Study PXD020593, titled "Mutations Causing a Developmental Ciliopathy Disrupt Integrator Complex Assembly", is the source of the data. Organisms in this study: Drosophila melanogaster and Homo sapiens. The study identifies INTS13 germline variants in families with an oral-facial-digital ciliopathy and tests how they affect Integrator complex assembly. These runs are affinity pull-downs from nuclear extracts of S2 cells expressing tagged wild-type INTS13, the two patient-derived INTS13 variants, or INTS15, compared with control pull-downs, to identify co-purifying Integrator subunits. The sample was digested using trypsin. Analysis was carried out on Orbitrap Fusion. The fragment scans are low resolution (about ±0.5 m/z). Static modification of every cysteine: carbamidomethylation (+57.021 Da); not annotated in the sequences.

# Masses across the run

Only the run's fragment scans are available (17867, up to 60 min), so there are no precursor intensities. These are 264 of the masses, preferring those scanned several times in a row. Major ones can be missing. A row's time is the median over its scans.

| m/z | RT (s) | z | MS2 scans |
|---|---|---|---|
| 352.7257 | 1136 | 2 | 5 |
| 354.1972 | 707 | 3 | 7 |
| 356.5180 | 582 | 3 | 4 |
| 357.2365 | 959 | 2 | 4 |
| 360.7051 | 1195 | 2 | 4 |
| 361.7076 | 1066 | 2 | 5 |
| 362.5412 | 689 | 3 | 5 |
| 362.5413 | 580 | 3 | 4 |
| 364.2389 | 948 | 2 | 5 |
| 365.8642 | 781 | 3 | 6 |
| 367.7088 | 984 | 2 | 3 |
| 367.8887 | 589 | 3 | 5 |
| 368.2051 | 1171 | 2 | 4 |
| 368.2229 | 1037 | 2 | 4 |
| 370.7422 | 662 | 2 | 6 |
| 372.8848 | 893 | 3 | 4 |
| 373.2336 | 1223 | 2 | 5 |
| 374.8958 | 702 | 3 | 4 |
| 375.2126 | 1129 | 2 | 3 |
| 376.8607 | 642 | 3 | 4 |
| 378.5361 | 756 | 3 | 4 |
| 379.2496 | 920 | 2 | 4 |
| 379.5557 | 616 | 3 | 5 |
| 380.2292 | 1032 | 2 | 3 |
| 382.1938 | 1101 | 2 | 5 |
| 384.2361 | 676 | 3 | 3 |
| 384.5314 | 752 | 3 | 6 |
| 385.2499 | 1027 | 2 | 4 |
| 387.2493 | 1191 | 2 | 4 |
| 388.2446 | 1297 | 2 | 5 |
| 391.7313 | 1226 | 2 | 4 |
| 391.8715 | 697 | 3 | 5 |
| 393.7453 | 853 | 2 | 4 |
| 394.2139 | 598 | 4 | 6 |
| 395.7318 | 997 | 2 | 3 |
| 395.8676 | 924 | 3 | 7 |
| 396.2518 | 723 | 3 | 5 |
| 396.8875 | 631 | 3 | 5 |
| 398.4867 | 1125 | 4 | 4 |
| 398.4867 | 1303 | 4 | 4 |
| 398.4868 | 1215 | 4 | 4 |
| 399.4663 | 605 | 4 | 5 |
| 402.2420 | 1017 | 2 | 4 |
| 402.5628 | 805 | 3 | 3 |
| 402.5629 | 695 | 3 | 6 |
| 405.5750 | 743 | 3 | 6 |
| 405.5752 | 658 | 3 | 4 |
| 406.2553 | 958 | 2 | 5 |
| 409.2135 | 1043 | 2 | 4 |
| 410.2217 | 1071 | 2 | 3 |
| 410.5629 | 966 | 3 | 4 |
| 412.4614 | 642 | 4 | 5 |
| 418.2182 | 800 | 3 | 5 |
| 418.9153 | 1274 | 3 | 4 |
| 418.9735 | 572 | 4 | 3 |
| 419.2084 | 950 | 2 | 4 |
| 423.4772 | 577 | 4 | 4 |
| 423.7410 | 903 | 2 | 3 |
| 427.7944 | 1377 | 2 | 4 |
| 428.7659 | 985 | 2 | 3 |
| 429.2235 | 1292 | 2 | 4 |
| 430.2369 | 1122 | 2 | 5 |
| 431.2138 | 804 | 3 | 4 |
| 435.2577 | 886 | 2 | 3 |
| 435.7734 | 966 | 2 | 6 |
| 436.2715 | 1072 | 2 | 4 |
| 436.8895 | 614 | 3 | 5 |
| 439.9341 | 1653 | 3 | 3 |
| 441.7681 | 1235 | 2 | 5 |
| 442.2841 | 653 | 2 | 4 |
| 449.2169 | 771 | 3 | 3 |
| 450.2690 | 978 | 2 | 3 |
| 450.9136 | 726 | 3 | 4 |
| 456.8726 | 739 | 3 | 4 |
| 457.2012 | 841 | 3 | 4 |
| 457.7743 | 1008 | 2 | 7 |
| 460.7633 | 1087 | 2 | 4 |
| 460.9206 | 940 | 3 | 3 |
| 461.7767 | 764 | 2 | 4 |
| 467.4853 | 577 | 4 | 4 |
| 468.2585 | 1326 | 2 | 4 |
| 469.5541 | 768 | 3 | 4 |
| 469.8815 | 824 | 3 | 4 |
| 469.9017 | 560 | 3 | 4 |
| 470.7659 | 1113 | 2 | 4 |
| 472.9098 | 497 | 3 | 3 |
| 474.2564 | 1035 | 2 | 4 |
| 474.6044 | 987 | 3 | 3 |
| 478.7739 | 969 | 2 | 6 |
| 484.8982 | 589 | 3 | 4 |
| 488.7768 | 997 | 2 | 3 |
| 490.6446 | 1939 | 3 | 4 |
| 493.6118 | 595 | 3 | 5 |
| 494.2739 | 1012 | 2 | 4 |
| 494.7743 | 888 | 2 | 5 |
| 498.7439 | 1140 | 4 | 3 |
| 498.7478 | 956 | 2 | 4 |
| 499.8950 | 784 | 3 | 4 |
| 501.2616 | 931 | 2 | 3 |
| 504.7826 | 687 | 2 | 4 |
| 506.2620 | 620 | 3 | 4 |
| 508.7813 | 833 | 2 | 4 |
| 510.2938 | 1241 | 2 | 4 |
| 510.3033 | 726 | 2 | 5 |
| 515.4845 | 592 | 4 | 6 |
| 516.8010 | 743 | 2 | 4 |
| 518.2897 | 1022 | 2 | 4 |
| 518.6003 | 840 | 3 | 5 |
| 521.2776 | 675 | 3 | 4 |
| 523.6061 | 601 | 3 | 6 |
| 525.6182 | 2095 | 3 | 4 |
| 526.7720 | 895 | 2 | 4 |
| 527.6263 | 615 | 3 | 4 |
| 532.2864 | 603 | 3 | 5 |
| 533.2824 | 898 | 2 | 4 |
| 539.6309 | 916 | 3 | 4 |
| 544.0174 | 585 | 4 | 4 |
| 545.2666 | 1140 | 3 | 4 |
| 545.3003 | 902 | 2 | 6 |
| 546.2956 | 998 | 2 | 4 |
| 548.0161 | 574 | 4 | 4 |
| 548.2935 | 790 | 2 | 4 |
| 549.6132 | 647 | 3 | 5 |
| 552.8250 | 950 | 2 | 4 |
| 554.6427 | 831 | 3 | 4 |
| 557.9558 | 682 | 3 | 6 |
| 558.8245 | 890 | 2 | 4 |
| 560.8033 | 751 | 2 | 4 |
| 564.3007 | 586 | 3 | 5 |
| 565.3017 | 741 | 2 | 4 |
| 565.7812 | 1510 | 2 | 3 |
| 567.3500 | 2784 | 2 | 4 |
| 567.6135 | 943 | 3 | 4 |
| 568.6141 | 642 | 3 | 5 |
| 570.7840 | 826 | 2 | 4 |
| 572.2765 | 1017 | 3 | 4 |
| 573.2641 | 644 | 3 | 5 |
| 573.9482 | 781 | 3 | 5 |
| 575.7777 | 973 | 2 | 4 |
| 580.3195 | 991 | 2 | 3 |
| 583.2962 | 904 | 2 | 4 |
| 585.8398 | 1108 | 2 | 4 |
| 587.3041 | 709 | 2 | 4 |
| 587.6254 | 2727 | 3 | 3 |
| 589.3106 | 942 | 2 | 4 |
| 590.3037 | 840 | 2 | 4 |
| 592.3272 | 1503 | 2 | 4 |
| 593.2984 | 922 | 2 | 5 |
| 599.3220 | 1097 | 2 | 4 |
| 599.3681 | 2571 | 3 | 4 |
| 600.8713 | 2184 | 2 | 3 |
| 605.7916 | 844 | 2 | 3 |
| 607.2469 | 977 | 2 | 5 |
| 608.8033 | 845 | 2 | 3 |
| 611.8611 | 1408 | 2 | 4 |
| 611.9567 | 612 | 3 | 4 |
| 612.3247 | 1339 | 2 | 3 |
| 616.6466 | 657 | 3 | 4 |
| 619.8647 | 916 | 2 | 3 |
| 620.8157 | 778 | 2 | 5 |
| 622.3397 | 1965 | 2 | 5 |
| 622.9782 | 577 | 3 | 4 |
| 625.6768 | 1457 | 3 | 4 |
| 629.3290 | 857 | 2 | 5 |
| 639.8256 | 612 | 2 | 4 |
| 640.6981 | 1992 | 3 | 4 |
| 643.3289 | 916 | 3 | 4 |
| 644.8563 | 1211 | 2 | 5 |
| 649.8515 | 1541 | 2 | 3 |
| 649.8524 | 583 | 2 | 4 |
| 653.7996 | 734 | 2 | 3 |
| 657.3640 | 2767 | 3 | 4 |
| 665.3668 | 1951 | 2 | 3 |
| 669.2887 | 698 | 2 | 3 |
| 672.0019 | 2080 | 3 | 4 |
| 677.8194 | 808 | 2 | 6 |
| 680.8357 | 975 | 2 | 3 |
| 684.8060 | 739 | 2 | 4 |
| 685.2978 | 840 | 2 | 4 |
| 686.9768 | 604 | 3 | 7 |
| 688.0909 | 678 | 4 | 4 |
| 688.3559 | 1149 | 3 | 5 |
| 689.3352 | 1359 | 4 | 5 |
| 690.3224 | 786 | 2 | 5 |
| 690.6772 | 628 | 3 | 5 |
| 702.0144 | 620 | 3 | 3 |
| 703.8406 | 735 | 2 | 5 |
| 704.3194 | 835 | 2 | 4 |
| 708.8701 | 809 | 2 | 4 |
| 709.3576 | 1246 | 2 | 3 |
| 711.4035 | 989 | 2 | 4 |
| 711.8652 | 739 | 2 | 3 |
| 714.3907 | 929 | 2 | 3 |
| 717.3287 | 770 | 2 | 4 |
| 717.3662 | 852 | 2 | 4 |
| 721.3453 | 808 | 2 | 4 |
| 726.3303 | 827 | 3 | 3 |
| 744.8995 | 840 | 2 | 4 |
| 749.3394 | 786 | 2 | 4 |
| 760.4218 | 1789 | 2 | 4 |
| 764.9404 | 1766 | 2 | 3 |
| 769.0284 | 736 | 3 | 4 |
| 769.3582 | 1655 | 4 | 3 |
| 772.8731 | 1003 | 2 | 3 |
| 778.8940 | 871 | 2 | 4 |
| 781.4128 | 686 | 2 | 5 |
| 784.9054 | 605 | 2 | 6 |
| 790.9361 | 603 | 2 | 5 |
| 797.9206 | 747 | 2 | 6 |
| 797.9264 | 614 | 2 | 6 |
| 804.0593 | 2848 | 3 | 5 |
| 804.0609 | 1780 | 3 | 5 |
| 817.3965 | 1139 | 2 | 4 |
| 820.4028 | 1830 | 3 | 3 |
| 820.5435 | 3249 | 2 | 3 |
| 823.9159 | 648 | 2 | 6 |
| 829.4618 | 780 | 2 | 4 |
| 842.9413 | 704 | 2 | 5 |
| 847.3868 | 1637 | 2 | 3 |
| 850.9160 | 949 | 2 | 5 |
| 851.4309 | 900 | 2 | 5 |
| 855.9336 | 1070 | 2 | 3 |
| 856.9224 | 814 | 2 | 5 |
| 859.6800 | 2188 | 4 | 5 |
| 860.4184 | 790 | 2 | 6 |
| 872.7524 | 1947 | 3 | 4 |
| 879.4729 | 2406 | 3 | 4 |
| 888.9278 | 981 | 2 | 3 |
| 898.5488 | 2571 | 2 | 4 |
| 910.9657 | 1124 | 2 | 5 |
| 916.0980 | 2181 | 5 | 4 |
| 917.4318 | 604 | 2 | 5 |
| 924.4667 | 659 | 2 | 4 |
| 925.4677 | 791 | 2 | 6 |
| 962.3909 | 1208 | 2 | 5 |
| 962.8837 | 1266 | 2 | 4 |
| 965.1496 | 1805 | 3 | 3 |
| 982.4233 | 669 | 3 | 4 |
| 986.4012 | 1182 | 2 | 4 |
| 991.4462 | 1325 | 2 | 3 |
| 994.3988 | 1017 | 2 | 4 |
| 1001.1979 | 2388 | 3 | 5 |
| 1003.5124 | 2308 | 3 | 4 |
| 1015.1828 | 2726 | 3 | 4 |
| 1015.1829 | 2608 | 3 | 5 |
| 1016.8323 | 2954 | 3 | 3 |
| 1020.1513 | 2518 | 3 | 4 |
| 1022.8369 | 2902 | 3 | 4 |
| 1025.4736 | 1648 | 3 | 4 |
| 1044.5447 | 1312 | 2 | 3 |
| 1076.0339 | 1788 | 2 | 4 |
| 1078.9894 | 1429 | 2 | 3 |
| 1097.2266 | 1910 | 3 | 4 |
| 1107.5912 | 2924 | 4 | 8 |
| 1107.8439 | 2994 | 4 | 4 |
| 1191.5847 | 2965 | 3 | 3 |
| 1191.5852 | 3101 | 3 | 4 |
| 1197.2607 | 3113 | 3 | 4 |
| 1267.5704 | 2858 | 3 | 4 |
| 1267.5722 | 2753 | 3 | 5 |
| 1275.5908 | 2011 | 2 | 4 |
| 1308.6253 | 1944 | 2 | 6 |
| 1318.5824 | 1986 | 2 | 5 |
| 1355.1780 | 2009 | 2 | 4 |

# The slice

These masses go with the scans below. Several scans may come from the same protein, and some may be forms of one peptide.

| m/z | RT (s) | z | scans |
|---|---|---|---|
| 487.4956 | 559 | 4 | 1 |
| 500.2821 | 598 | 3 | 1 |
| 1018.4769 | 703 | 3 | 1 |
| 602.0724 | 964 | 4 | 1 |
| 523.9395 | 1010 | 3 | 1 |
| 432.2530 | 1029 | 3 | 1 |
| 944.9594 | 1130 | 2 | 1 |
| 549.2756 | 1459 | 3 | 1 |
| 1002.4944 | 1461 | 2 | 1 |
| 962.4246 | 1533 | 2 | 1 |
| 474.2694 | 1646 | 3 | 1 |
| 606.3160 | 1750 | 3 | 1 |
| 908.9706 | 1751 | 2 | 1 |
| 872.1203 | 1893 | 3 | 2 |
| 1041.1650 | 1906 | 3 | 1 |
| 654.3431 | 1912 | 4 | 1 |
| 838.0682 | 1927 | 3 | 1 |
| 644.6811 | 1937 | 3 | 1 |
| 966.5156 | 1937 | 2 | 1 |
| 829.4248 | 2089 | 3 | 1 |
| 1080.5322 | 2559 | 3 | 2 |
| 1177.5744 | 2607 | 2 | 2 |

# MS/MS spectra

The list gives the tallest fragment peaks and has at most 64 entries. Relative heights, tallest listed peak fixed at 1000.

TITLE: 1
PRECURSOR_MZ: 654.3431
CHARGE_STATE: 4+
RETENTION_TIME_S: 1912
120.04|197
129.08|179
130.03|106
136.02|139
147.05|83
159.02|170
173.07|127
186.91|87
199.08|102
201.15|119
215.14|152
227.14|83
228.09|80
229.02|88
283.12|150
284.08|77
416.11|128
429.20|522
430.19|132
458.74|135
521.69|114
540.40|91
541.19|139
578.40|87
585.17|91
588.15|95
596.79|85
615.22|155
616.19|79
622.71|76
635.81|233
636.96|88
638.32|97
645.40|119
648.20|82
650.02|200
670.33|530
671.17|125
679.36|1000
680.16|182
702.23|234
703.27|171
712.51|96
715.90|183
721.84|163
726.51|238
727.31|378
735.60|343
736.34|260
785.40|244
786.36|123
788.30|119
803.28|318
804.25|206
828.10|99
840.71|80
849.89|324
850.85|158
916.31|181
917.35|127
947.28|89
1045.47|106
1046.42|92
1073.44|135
Candidate sequences:
1) DYHLLREDLDSLVELTSWPGKK (prob. 0.99)
Source protein: Replication factor C subunit 1 (Gnf1, P35600)
Interpreted peaks:
679.36: b11++
670.33: b11-H2O++
429.20: y4
727.31: b12-NH3++ or b12-H2O++
735.60: b12++
849.89: b14++
803.28: y7
785.40: b13++
702.23: y6
635.81: b10++
804.25: y7 M+1
650.02: prec-H2O++++
916.31: y8
159.02: imm. W
615.22: y5
215.14: y4++
136.02: imm. Y
458.74: y8++
430.19: y4 M+1
416.11: b3
917.35: y8 M+1
521.69: b8++
1045.47: y9
578.40: b9++
147.05: y1
840.71: b14-H2O++
616.19: y5 M+1

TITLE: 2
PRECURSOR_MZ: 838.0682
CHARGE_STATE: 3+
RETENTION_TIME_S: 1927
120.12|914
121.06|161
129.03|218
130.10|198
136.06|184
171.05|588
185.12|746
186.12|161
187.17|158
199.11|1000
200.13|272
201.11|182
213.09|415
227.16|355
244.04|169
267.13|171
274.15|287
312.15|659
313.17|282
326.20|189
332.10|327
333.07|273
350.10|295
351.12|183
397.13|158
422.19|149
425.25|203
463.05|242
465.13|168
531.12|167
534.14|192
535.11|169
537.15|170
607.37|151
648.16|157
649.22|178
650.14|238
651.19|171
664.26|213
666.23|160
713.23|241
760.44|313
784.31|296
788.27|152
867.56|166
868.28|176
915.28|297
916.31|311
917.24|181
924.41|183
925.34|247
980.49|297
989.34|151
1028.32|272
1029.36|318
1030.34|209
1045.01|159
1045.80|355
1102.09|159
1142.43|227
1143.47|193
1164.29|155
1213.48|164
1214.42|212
Candidate sequences:
1) VVLLLQDGTFMMTEMHEDQFK (prob. 0.90)
Source protein: SD06626p (Chro, Q8T9D1)
Interpreted peaks:
199.11: b2
120.12: imm. F
312.15: b3
171.05: a2
1045.80: b18++
129.03: y1-H2O
425.25: b4
537.15: y4
666.23: y5
648.16: y10++ or y5-H2O
422.19: y3

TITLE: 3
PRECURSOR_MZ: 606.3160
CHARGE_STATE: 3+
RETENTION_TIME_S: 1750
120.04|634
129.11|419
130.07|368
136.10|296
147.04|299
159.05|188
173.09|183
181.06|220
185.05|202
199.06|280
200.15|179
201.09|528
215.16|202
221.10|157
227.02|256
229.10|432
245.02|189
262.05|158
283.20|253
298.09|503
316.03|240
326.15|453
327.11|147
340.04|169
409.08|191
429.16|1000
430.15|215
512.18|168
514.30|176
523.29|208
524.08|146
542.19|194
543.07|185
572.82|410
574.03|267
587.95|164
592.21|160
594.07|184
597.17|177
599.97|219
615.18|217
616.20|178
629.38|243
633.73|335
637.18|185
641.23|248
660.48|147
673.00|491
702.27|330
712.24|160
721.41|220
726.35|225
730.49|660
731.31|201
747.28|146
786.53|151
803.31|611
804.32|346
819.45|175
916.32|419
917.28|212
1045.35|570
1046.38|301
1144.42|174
Compared with scan 1, the neutral mass is about 797.42 Da lighter. Recurring here: that scan's y1, y4, y4++, y5, y6, y7, y8 and y9.
Candidate sequences:
1) EDLDSLVELTSWPGKK (prob. 0.99)
Source protein: Replication factor C subunit 1 (Gnf1, P35600)
Interpreted peaks:
429.16: y4
730.49: y13++
803.31: y7
1045.35: y9
673.00: y12++
916.32: y8
572.82: y10++
804.32: y7 M+1
702.27: y6
1046.38: y9 M+1
147.04: y1
227.02: b2-H2O
629.38: y11++
721.41: y13-H2O++
615.18: y5
430.15: y4 M+1
917.28: y8 M+1
523.29: y9++
215.16: y4++
542.19: b5-H2O
245.02: b2
159.05: imm. W
514.30: y9-H2O++
1144.42: y10
340.04: b3-H2O

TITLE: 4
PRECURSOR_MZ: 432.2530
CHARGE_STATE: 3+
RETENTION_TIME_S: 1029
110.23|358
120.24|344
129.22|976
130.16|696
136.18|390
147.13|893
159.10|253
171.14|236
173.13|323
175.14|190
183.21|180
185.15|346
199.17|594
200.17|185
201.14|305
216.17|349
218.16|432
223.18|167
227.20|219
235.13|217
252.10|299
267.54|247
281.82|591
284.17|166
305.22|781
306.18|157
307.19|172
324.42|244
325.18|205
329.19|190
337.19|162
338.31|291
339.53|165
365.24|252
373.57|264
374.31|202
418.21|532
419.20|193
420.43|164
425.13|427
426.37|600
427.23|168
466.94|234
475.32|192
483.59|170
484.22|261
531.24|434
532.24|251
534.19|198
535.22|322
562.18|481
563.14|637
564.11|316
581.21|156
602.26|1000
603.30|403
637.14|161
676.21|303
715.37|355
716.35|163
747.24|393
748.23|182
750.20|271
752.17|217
Candidate sequences:
1) QSINHIALLSAK (prob. 0.99)
Source protein: Replication factor C subunit 1 (Gnf1, P35600)
Interpreted peaks:
602.26: y6
147.13: y1
305.22: y3
426.37: prec-H2O+++
418.21: y4
531.24: y5
218.16: y2
603.30: y6 M+1
110.23: imm. H
715.37: y7
216.17: b2
338.31: b6-H2O++
484.22: y9++
419.20: y4 M+1
329.19: b3
716.35: y7 M+1

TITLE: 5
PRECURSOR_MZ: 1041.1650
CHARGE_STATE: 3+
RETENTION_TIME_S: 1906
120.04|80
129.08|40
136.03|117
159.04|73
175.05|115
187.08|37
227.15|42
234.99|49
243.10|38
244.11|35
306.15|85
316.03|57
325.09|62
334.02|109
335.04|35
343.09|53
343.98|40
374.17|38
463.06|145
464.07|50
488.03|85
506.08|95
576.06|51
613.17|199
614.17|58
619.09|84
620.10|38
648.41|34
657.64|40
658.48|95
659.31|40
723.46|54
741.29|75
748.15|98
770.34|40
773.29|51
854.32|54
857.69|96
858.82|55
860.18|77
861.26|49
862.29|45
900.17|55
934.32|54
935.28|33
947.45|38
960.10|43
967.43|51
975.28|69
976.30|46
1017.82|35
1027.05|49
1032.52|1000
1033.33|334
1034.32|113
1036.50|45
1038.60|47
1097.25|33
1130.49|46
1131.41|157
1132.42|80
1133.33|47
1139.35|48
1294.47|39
Candidate sequences:
1) FWEIISEEHGIDSNGIYVGDSDLQLER (prob. 0.99)
Source protein: Tubulin beta-3 chain (betaTub60D, P08841)
Interpreted peaks:
1032.52: y9
1033.33: y9 M+1
1131.41: y10 or b20++
463.06: b3
136.03: imm. Y
175.05: y1
334.02: b2
748.15: a6
857.69: b15++
658.48: y5
306.15: a2
488.03: y8++
120.04: imm. F
860.18: y7
159.04: imm. W
975.28: y8
316.03: b2-H2O
576.06: b4
773.29: y6
464.07: b3 M+1
861.26: y7 M+1
976.30: y8 M+1
659.31: y5 M+1
1294.47: y11
947.45: y17++

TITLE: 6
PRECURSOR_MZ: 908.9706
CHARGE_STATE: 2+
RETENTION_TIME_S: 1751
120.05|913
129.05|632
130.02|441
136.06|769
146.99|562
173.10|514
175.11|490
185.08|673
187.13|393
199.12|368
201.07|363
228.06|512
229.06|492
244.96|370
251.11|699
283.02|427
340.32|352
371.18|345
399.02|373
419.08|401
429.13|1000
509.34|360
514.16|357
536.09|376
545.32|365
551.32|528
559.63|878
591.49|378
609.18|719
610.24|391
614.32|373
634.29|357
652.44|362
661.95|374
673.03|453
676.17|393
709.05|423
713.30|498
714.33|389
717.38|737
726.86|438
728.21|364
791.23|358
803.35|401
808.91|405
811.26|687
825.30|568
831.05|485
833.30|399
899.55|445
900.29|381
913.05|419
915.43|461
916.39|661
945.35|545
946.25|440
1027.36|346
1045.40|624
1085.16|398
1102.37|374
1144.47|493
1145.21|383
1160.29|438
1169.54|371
The same neutral mass as scan 3, at another charge and at about the same time. The peaks in common include scan 3's b2, y1, y4, y7, y8, y9 and y10.
Candidate sequences:
1) EDLDSLVELTSWPGKK (prob. 0.90)
Source protein: Replication factor C subunit 1 (Gnf1, P35600)
Interpreted peaks:
429.13: y4
916.39: y8
1045.40: y9
146.99: y1
1144.47: y10
673.03: b6 or y12++
803.35: y7
244.96: b2

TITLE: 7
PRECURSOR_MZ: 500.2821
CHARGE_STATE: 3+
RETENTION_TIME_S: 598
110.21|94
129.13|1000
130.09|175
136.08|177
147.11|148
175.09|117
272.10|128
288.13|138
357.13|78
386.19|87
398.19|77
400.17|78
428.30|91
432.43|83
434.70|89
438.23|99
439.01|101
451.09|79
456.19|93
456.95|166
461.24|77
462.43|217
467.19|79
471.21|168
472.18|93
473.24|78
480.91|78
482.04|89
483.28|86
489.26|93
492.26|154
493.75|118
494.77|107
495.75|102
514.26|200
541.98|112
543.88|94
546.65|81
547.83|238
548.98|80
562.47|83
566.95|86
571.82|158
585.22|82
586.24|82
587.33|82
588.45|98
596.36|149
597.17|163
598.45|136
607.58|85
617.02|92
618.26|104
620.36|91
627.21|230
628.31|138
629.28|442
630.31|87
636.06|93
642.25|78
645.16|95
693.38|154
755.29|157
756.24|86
Candidate sequences:
1) LKN(deam)GGSSVQLNKPR (prob. 0.98)
Source protein: SD06626p (Chro, Q8T9D1)
Interpreted peaks:
629.28: y12++
514.26: y4
471.21: b5 or y8++
571.82: y11++
693.38: y13++
272.10: y2
175.09: y1
386.19: a4
400.17: y3
357.13: b3

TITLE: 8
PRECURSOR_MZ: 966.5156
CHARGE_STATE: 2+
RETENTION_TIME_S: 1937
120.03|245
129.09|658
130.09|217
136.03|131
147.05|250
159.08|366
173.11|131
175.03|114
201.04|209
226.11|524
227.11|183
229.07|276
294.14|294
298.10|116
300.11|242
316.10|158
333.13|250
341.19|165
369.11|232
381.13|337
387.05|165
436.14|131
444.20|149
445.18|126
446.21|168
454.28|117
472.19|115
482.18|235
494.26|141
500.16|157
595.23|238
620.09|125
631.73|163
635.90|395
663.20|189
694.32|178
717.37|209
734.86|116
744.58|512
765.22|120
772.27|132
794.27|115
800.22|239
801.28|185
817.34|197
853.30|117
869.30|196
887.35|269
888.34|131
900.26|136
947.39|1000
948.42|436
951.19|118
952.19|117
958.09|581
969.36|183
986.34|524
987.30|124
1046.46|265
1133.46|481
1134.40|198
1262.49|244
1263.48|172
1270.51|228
Candidate sequences:
1) ESLDPKPTIWAFTLWK (prob. 0.99)
Source protein: SD06626p (Chro, Q8T9D1)
Interpreted peaks:
129.09: y1-H2O
744.58: y12++
159.08: imm. W
1046.46: y8-H2O
147.05: y1
333.13: y2
120.03: imm. F
1262.49: y10
694.32: y5
1263.48: y10 M+1
446.21: y3
631.73: y10++
316.10: y2-NH3
765.22: y6

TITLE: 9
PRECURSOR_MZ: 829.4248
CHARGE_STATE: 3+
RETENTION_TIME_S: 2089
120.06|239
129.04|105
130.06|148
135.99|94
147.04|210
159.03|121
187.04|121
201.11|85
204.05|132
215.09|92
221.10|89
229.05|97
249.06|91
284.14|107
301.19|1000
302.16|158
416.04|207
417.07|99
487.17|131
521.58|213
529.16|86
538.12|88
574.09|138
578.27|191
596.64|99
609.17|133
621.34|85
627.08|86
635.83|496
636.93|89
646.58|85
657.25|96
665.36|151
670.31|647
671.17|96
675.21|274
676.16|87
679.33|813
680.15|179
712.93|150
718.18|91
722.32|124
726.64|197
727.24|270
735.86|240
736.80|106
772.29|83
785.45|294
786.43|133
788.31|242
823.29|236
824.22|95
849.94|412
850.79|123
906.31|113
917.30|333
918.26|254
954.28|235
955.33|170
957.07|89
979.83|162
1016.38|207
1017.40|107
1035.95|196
Relative to scan 1, this peptide measures about 128.09 Da lighter. Recurring here: that scan's b3, b9++, b10++, b11++, b12++, b13++, b14++ and y1. Shifted by that mass: that scan's y4 to 301.19 (y3 here), y5 to 487.17 (y4 here), y6 to 574.09 (y5 here), y7 to 675.21 (y6 here), y8 to 788.31 (y7 here).
Candidate sequences:
1) DYHLLREDLDSLVELTSWPGK (prob. 0.99)
Source protein: Replication factor C subunit 1 (Gnf1, P35600)
Interpreted peaks:
301.19: y3
679.33: b11++
670.31: b11-H2O++
635.83: b10++
849.94: b14++
917.30: y8
785.45: b13++
675.21: y6
788.31: y7
735.86: b12++
147.04: y1
1016.38: y9
416.04: b3
1035.95: y18++
578.27: b9++
574.09: y5
204.05: y2
487.17: y4
187.04: y2-NH3
159.03: imm. W
906.31: b15++
1017.40: y9 M+1
129.04: y1-H2O
657.25: y6-H2O or y12-H2O++
135.99: imm. Y
957.07: b16++
676.16: y6 M+1
529.16: b4

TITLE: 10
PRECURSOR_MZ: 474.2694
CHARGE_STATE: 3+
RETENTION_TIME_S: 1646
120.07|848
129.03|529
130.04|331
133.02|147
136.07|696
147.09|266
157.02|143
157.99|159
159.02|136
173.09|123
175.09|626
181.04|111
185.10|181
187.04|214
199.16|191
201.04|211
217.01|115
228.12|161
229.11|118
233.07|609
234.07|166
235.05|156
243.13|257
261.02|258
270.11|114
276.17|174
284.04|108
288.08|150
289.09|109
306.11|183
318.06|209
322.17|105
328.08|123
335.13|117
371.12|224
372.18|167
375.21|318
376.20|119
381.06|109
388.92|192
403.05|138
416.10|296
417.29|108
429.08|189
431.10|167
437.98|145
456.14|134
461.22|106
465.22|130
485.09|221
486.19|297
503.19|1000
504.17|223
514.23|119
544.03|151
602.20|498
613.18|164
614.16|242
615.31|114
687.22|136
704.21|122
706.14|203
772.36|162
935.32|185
Candidate sequences:
1) LFQPYGLVQSIR (prob. 0.99)
Source protein: FI22814p1 (CG12288-RA, S5NID7)
Interpreted peaks:
503.19: y4
120.07: imm. F
136.07: imm. Y
175.09: y1
233.07: a2
602.20: y5
375.21: y3
486.19: b4
261.02: b2
371.12: b3-H2O
504.17: y4 M+1
706.14: b6
935.32: y8
772.36: y7
157.99: y1-NH3
288.08: y2
157.02: y1-H2O
270.11: y2-H2O

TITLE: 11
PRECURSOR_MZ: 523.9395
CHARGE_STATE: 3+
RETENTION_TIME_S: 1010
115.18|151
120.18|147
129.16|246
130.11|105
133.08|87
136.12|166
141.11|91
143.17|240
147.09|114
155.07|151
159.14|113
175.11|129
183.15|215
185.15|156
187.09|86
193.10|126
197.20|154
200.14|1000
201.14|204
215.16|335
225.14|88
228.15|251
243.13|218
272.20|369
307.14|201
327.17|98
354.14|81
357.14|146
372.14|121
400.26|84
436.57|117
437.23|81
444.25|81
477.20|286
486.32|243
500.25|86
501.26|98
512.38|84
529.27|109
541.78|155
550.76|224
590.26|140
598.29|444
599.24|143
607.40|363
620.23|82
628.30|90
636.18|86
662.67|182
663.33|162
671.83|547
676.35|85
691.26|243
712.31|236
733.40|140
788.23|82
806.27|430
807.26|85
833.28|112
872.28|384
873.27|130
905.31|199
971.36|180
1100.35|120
Candidate sequences:
1) NIELEVCNPTKPR (prob. 0.99)
Source protein: Ribosome biogenesis protein NOP53 (CG1785, Q9W3C2)
Interpreted peaks:
200.14: a2
671.83: y11++
598.29: y5
872.28: y7
272.20: y2
607.40: y10++
228.15: b2
486.32: y8++
712.31: y6
550.76: y9++
971.36: y8
357.14: b3
873.27: y7 M+1
175.11: y1
1100.35: y9
436.57: y7++
501.26: y4
400.26: y3

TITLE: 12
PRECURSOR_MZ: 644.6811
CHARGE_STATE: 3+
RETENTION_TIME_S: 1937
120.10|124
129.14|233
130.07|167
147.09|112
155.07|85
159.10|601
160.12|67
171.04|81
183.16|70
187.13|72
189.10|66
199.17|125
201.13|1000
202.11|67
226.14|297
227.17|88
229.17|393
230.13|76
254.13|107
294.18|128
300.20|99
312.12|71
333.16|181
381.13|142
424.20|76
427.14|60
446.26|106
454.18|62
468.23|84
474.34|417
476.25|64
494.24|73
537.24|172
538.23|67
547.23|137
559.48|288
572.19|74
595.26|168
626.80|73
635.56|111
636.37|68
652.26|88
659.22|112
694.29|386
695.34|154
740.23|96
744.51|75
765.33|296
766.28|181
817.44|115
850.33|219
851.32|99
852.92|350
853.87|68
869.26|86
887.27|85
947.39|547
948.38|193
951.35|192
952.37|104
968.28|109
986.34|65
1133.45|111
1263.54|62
Same neutral mass as scan 8, in a different charge state and at about the same time. Recurring here: scan 8's y1, y2, y3, y5, y6 and y12++.
Candidate sequences:
1) ESLDPKPTIWAFTLWK (prob. 0.99)
Source protein: SD06626p (Chro, Q8T9D1)
Interpreted peaks:
159.10: imm. W
694.29: y5
765.33: y6
850.33: b8-H2O
951.35: y7
766.28: y6 M+1
333.16: y2
695.34: y5 M+1
547.23: y4
120.10: imm. F
147.09: y1
446.26: y3
952.37: y7 M+1
851.32: b8-H2O M+1
652.26: b6-H2O
744.51: y12++
312.12: b3-H2O
189.10: a2
476.25: y7++
427.14: b4-H2O

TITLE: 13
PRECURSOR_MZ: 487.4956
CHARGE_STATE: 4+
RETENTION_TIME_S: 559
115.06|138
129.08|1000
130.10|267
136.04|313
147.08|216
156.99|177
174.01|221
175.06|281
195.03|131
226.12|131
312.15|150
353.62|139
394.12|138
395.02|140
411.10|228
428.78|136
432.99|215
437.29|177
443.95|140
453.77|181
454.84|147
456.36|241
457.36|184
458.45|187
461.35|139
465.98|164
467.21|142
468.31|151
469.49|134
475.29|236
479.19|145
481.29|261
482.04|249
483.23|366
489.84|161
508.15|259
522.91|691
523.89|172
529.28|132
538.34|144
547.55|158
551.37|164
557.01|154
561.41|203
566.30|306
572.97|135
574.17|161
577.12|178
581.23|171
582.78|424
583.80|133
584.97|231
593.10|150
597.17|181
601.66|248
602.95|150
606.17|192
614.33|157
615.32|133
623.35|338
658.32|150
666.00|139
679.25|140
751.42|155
Candidate sequences:
1) NSPM(ox)QQNSPSRPVPVHR (prob. 0.99)
Source protein: Ell-associated factor Eaf (Eaf, Q7JRJ1)
Interpreted peaks:
522.91: y9++
582.78: y15+++
483.23: prec-H2O++++
623.35: y11++
566.30: y10++
175.06: y1
508.15: y4
411.10: y3
174.01: a2
574.17: b5
751.42: y13++
312.15: y2

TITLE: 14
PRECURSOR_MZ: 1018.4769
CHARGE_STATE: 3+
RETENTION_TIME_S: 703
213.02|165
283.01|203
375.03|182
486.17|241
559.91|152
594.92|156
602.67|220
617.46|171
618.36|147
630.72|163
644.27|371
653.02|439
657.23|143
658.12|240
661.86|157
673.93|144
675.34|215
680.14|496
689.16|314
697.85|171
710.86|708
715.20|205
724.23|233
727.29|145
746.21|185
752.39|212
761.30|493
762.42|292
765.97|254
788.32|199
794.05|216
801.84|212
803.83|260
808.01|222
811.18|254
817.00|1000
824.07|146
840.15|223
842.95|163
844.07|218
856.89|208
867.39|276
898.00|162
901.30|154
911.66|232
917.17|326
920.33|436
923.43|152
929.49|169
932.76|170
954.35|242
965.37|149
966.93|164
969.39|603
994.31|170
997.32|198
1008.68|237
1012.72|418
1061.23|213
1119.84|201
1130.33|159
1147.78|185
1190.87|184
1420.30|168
Candidate sequences:
1) AALHNSGHGNTSGTAAGQPDFGSTSSSTHIGK selected as M+1 (prob. 0.80)
Source protein: Ell-associated factor Eaf (Eaf, Q7JRJ1), if the peptide is right
Interpreted peaks:
817.00: b18++
710.86: y14++
917.17: y9
689.16: b15++
867.39: b28+++
803.83: y16++
724.23: b16++
808.01: b18-H2O++
788.32: b8
997.32: y21++
559.91: y17+++

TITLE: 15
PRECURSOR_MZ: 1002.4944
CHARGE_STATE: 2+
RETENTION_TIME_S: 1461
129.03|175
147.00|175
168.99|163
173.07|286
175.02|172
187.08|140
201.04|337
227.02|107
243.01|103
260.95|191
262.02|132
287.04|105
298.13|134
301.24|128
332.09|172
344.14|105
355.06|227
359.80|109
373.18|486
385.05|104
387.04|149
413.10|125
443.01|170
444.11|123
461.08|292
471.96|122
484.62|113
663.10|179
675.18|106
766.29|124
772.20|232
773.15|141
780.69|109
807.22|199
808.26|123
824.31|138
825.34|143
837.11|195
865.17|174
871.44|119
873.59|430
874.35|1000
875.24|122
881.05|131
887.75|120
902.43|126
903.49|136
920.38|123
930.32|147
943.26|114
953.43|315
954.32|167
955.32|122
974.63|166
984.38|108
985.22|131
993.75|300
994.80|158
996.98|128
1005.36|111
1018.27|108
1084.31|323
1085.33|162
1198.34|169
Candidate sequences:
1) SLMEVDLDESIKEAAPEK (prob. 0.99)
Source protein: Replication factor C subunit 1 (Gnf1, P35600)
Interpreted peaks:
373.18: y3
201.04: b2
993.75: prec-H2O++
461.08: b4
173.07: a2
129.03: y1-H2O
147.00: y1
332.09: b3
902.43: y16++
675.18: b6

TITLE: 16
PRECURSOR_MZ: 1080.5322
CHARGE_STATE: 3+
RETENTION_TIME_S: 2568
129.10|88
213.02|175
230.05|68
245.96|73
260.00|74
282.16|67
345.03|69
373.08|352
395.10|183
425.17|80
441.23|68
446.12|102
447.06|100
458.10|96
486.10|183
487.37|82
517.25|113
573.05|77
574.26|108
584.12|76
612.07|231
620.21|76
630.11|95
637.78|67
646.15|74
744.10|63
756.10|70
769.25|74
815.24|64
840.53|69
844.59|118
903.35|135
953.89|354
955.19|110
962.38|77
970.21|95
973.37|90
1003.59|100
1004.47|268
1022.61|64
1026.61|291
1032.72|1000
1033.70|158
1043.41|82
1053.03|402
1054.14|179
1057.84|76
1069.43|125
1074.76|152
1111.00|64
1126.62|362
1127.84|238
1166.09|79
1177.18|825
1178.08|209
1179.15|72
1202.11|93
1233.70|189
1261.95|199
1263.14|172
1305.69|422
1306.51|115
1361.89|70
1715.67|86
Candidate sequences:
1) GSPDCLSGLTFVVTGVLESMEREEAESVIK (prob. 0.90)
Source protein: Replication factor C subunit 1 (Gnf1, P35600)
Interpreted peaks:
1032.72: y28+++
1177.18: y21++
1305.69: y24++
1053.03: y19++
1126.62: y20++
953.89: y17++
1261.95: y23++
1074.76: prec-H2O+++
903.35: y16++
517.25: b5
446.12: y4
1003.59: y18++
630.11: b6
129.10: y1-H2O
1043.41: y9-NH3
646.15: y6
260.00: y2

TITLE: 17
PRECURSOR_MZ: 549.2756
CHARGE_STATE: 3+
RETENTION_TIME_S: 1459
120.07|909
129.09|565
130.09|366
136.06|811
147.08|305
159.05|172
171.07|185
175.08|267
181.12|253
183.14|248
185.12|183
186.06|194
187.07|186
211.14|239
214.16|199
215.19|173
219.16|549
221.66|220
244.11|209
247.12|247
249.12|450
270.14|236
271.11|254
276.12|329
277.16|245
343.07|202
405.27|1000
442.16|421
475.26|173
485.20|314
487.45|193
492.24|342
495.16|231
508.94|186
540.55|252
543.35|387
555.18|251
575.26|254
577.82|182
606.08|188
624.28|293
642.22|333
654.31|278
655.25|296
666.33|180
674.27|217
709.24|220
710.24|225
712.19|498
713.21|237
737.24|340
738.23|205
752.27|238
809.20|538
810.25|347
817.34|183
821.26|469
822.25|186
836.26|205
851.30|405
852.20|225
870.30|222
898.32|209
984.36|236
Candidate sequences:
1) HPDHPAVQSALQAM(ox)K (prob. 0.85)
2) TM(ox)RSSLELHQHYK (prob. 0.10)
The fragments do not clearly separate these candidates.
Source protein: Phosphatidylinositol 3,4,5-trisphosphate-dependent Rac exchanger 1 protein (PREX1, Q8TCU6, Homo sapiens)
Interpreted peaks for the leading candidate:
129.09: y1-H2O
442.16: b8++
543.35: prec-H2O+++
276.12: y2-H2O
485.20: b9++
147.08: y1
655.25: b6
183.14: y3++
247.12: y4++
244.11: b4++
487.45: y9-H2O++ or b4
475.26: y4-H2O

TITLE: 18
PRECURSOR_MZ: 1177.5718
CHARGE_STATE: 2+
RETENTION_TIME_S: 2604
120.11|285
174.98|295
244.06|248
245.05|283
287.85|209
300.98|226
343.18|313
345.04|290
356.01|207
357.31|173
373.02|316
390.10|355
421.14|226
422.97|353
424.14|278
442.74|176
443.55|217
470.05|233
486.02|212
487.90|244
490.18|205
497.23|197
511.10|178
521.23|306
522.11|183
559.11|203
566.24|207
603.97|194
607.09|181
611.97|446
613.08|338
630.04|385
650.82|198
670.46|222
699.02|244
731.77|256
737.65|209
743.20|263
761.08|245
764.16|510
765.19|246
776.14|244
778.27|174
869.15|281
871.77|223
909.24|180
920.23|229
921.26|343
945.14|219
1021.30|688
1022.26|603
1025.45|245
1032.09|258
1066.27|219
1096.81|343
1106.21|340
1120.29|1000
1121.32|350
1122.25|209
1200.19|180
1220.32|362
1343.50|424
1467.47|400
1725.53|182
Candidate sequences:
1) GSPDCLSGLTFVVTGVLESMER (prob. 0.90)
Source protein: Replication factor C subunit 1 (Gnf1, P35600)
Interpreted peaks:
1120.29: y10
1021.30: y9
764.16: y6
1467.47: y13
630.04: b6
1121.32: y10 M+1
174.98: y1
869.15: b9-H2O
765.19: y6 M+1
699.02: b7-H2O
920.23: y8

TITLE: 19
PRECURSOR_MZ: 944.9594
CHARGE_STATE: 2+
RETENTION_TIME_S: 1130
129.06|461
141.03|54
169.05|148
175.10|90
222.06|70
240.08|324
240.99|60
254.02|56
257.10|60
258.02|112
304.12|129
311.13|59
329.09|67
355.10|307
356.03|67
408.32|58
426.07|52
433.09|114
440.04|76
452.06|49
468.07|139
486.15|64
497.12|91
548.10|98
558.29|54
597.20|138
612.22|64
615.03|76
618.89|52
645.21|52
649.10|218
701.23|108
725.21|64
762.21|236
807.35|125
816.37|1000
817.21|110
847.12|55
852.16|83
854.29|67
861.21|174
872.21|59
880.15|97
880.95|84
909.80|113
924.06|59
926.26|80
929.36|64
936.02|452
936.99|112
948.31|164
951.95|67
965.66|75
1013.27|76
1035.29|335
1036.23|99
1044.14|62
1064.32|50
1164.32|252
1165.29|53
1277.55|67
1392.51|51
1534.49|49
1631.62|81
Candidate sequences:
1) EKPAADLESSVLTDEER (prob. 0.99)
Source protein: Replication factor C subunit 1 (Gnf1, P35600)
Interpreted peaks:
816.37: y15++
936.02: prec-H2O++
1035.29: y9
240.08: b2-H2O
355.10: b3
1164.32: y10
762.21: y6
649.10: y5
861.21: y7
948.31: y8
304.12: y2
807.35: y15-H2O++
433.09: y3
258.02: b2
1036.23: y9 M+1
548.10: y4
497.12: b5
175.10: y1
1631.62: y15
1277.55: y11
356.03: b3 M+1
854.29: b8
612.22: b6
725.21: b7
1165.29: y10 M+1
426.07: b4
1392.51: y12
1534.49: y14

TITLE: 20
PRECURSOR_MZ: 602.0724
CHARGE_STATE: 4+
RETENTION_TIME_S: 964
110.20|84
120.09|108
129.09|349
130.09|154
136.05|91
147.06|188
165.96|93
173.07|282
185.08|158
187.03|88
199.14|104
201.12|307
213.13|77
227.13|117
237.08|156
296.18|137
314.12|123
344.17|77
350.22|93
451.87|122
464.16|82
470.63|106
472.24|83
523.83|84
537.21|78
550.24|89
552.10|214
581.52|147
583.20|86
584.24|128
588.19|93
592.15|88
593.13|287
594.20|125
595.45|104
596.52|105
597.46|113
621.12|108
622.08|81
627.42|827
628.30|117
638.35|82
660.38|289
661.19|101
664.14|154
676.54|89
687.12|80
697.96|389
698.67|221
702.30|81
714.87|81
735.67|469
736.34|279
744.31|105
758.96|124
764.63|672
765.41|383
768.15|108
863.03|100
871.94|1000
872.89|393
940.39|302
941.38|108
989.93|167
Candidate sequences:
1) LSLLVHPDRVPEEQKAESTEK (prob. 0.99)
Source protein: J domain-containing protein CG6693 (CG6693, Q9VGR7)
Interpreted peaks:
871.94: y15++ or b15++
627.42: y16+++
764.63: y20+++
735.67: y19+++
697.96: y18+++
129.09: y1-H2O
201.12: b2
940.39: y16++
593.13: y5
173.07: a2
147.06: y1
989.93: y17++
664.14: y6
296.18: b3-H2O
594.20: y5 M+1
314.12: b3
464.16: y4
638.35: y11++

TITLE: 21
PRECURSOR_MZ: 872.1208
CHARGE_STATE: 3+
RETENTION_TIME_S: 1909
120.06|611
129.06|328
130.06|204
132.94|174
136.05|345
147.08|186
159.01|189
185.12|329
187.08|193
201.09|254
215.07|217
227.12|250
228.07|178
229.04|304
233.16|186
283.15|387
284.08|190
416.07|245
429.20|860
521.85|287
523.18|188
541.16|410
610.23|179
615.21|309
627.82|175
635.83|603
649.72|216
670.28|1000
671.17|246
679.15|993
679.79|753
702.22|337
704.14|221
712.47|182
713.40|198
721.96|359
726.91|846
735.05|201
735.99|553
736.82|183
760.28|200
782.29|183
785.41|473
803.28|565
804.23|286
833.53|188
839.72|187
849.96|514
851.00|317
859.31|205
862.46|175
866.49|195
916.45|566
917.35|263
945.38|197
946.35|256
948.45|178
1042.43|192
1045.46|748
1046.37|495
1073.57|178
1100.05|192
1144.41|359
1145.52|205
The same neutral mass as scan 1, at another charge and at about the same time. Shared peaks include that scan's y1, y4, y4++, y5, y6, y7, y8 and y9.
Candidate sequences:
1) DYHLLREDLDSLVELTSWPGKK (prob. 0.99)
Source protein: Replication factor C subunit 1 (Gnf1, P35600)
Interpreted peaks:
670.28: b11-H2O++
679.15: b11++
429.20: y4
726.91: b12-H2O++
1045.46: y9
635.83: b10++
916.45: y8
803.28: y7
735.99: b12++
849.96: b14++
1046.37: y9 M+1
785.41: b13++
1144.41: y10
136.05: imm. Y
702.22: y6
129.06: y1-H2O
615.21: y5
521.85: b8++
804.23: y7 M+1
917.35: y8 M+1
416.07: b3
215.07: y4++
1145.52: y10 M+1
1042.43: b8
1100.05: y19++
159.01: imm. W
523.18: y9++
147.08: y1

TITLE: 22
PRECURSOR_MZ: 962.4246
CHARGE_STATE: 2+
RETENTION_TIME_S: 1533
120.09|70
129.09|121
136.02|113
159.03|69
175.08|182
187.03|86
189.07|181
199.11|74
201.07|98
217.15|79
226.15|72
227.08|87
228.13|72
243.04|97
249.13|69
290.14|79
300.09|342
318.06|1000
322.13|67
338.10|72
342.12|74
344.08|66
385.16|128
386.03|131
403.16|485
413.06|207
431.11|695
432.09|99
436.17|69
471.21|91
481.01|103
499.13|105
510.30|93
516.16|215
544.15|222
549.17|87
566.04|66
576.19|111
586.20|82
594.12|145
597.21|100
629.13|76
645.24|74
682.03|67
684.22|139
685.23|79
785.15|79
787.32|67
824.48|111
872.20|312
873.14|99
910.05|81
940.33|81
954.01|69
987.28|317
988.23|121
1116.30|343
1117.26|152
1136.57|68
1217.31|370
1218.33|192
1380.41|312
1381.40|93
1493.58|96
Candidate sequences:
1) MGEIIYTEDSTSSGMFR (prob. 0.99)
Source protein: SD06626p (Chro, Q8T9D1)
Interpreted peaks:
318.06: b3
431.11: b4
403.16: a4
1217.31: y11
1116.30: y10
300.09: b3-H2O
987.28: y9
872.20: y8
1380.41: y12
544.15: b5
516.16: a5
413.06: b4-H2O
1218.33: y11 M+1
175.08: y1
189.07: b2
1117.26: y10 M+1
684.22: y6
988.23: y9 M+1
136.02: imm. Y
597.21: y5
873.14: y8 M+1
432.09: b4 M+1
1493.58: y13
1381.40: y12 M+1
510.30: y4
785.15: y7
290.14: a3
685.23: y6 M+1
120.09: imm. F
436.17: y3-NH3
322.13: y2

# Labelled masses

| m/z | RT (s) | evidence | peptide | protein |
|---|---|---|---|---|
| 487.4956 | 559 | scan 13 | NSPM(ox)QQNSPSRPVPVHR | Eaf |
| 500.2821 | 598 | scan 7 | LKN(deam)GGSSVQLNKPR | Chro |
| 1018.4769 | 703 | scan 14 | AALHNSGHGNTSGTAAGQPDFGSTSSSTHIGK selected as M+1 (uncertain) | Eaf, if the peptide is right |
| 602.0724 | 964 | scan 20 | LSLLVHPDRVPEEQKAESTEK | CG6693 |
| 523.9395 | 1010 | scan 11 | NIELEVCNPTKPR | CG1785 |
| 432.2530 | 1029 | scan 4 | QSINHIALLSAK | Gnf1 |
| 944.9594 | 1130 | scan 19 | EKPAADLESSVLTDEER | Gnf1 |
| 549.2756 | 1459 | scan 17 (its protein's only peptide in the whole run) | HPDHPAVQSALQAM(ox)K | PREX1 (rests on one peptide) |
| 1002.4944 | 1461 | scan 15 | SLMEVDLDESIKEAAPEK | Gnf1 |
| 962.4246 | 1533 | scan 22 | MGEIIYTEDSTSSGMFR | Chro |
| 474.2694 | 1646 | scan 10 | LFQPYGLVQSIR | FI22814p1 (S5NID7) |
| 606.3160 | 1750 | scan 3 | EDLDSLVELTSWPGKK | Gnf1 |
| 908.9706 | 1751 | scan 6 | EDLDSLVELTSWPGKK | Gnf1 |
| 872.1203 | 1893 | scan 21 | DYHLLREDLDSLVELTSWPGKK | Gnf1 |
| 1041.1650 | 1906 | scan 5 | FWEIISEEHGIDSNGIYVGDSDLQLER | betaTub60D |
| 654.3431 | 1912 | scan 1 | DYHLLREDLDSLVELTSWPGKK | Gnf1 |
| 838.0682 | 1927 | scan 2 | VVLLLQDGTFMMTEMHEDQFK | Chro |
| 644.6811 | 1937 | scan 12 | ESLDPKPTIWAFTLWK | Chro |
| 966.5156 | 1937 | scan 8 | ESLDPKPTIWAFTLWK | Chro |
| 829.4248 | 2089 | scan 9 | DYHLLREDLDSLVELTSWPGK | Gnf1 |
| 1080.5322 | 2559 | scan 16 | GSPDCLSGLTFVVTGVLESMEREEAESVIK | Gnf1 |
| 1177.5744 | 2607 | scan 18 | GSPDCLSGLTFVVTGVLESMER | Gnf1 |

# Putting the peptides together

- Scans 1, 3, 4, 6, 9, 15, 16, 18, 19 and 21: 8 peptides of Replication factor C subunit 1 (Gnf1, P35600). These scans cover residues 128-145, 185-201, 232-261, 648-659 and 854-875 of its 986 residues.
- Scans 2, 7, 8, 12 and 22: 4 peptides of SD06626p (Chro, Q8T9D1). These scans cover residues 63-78, 407-420, 446-462 and 900-920 of its 926 residues.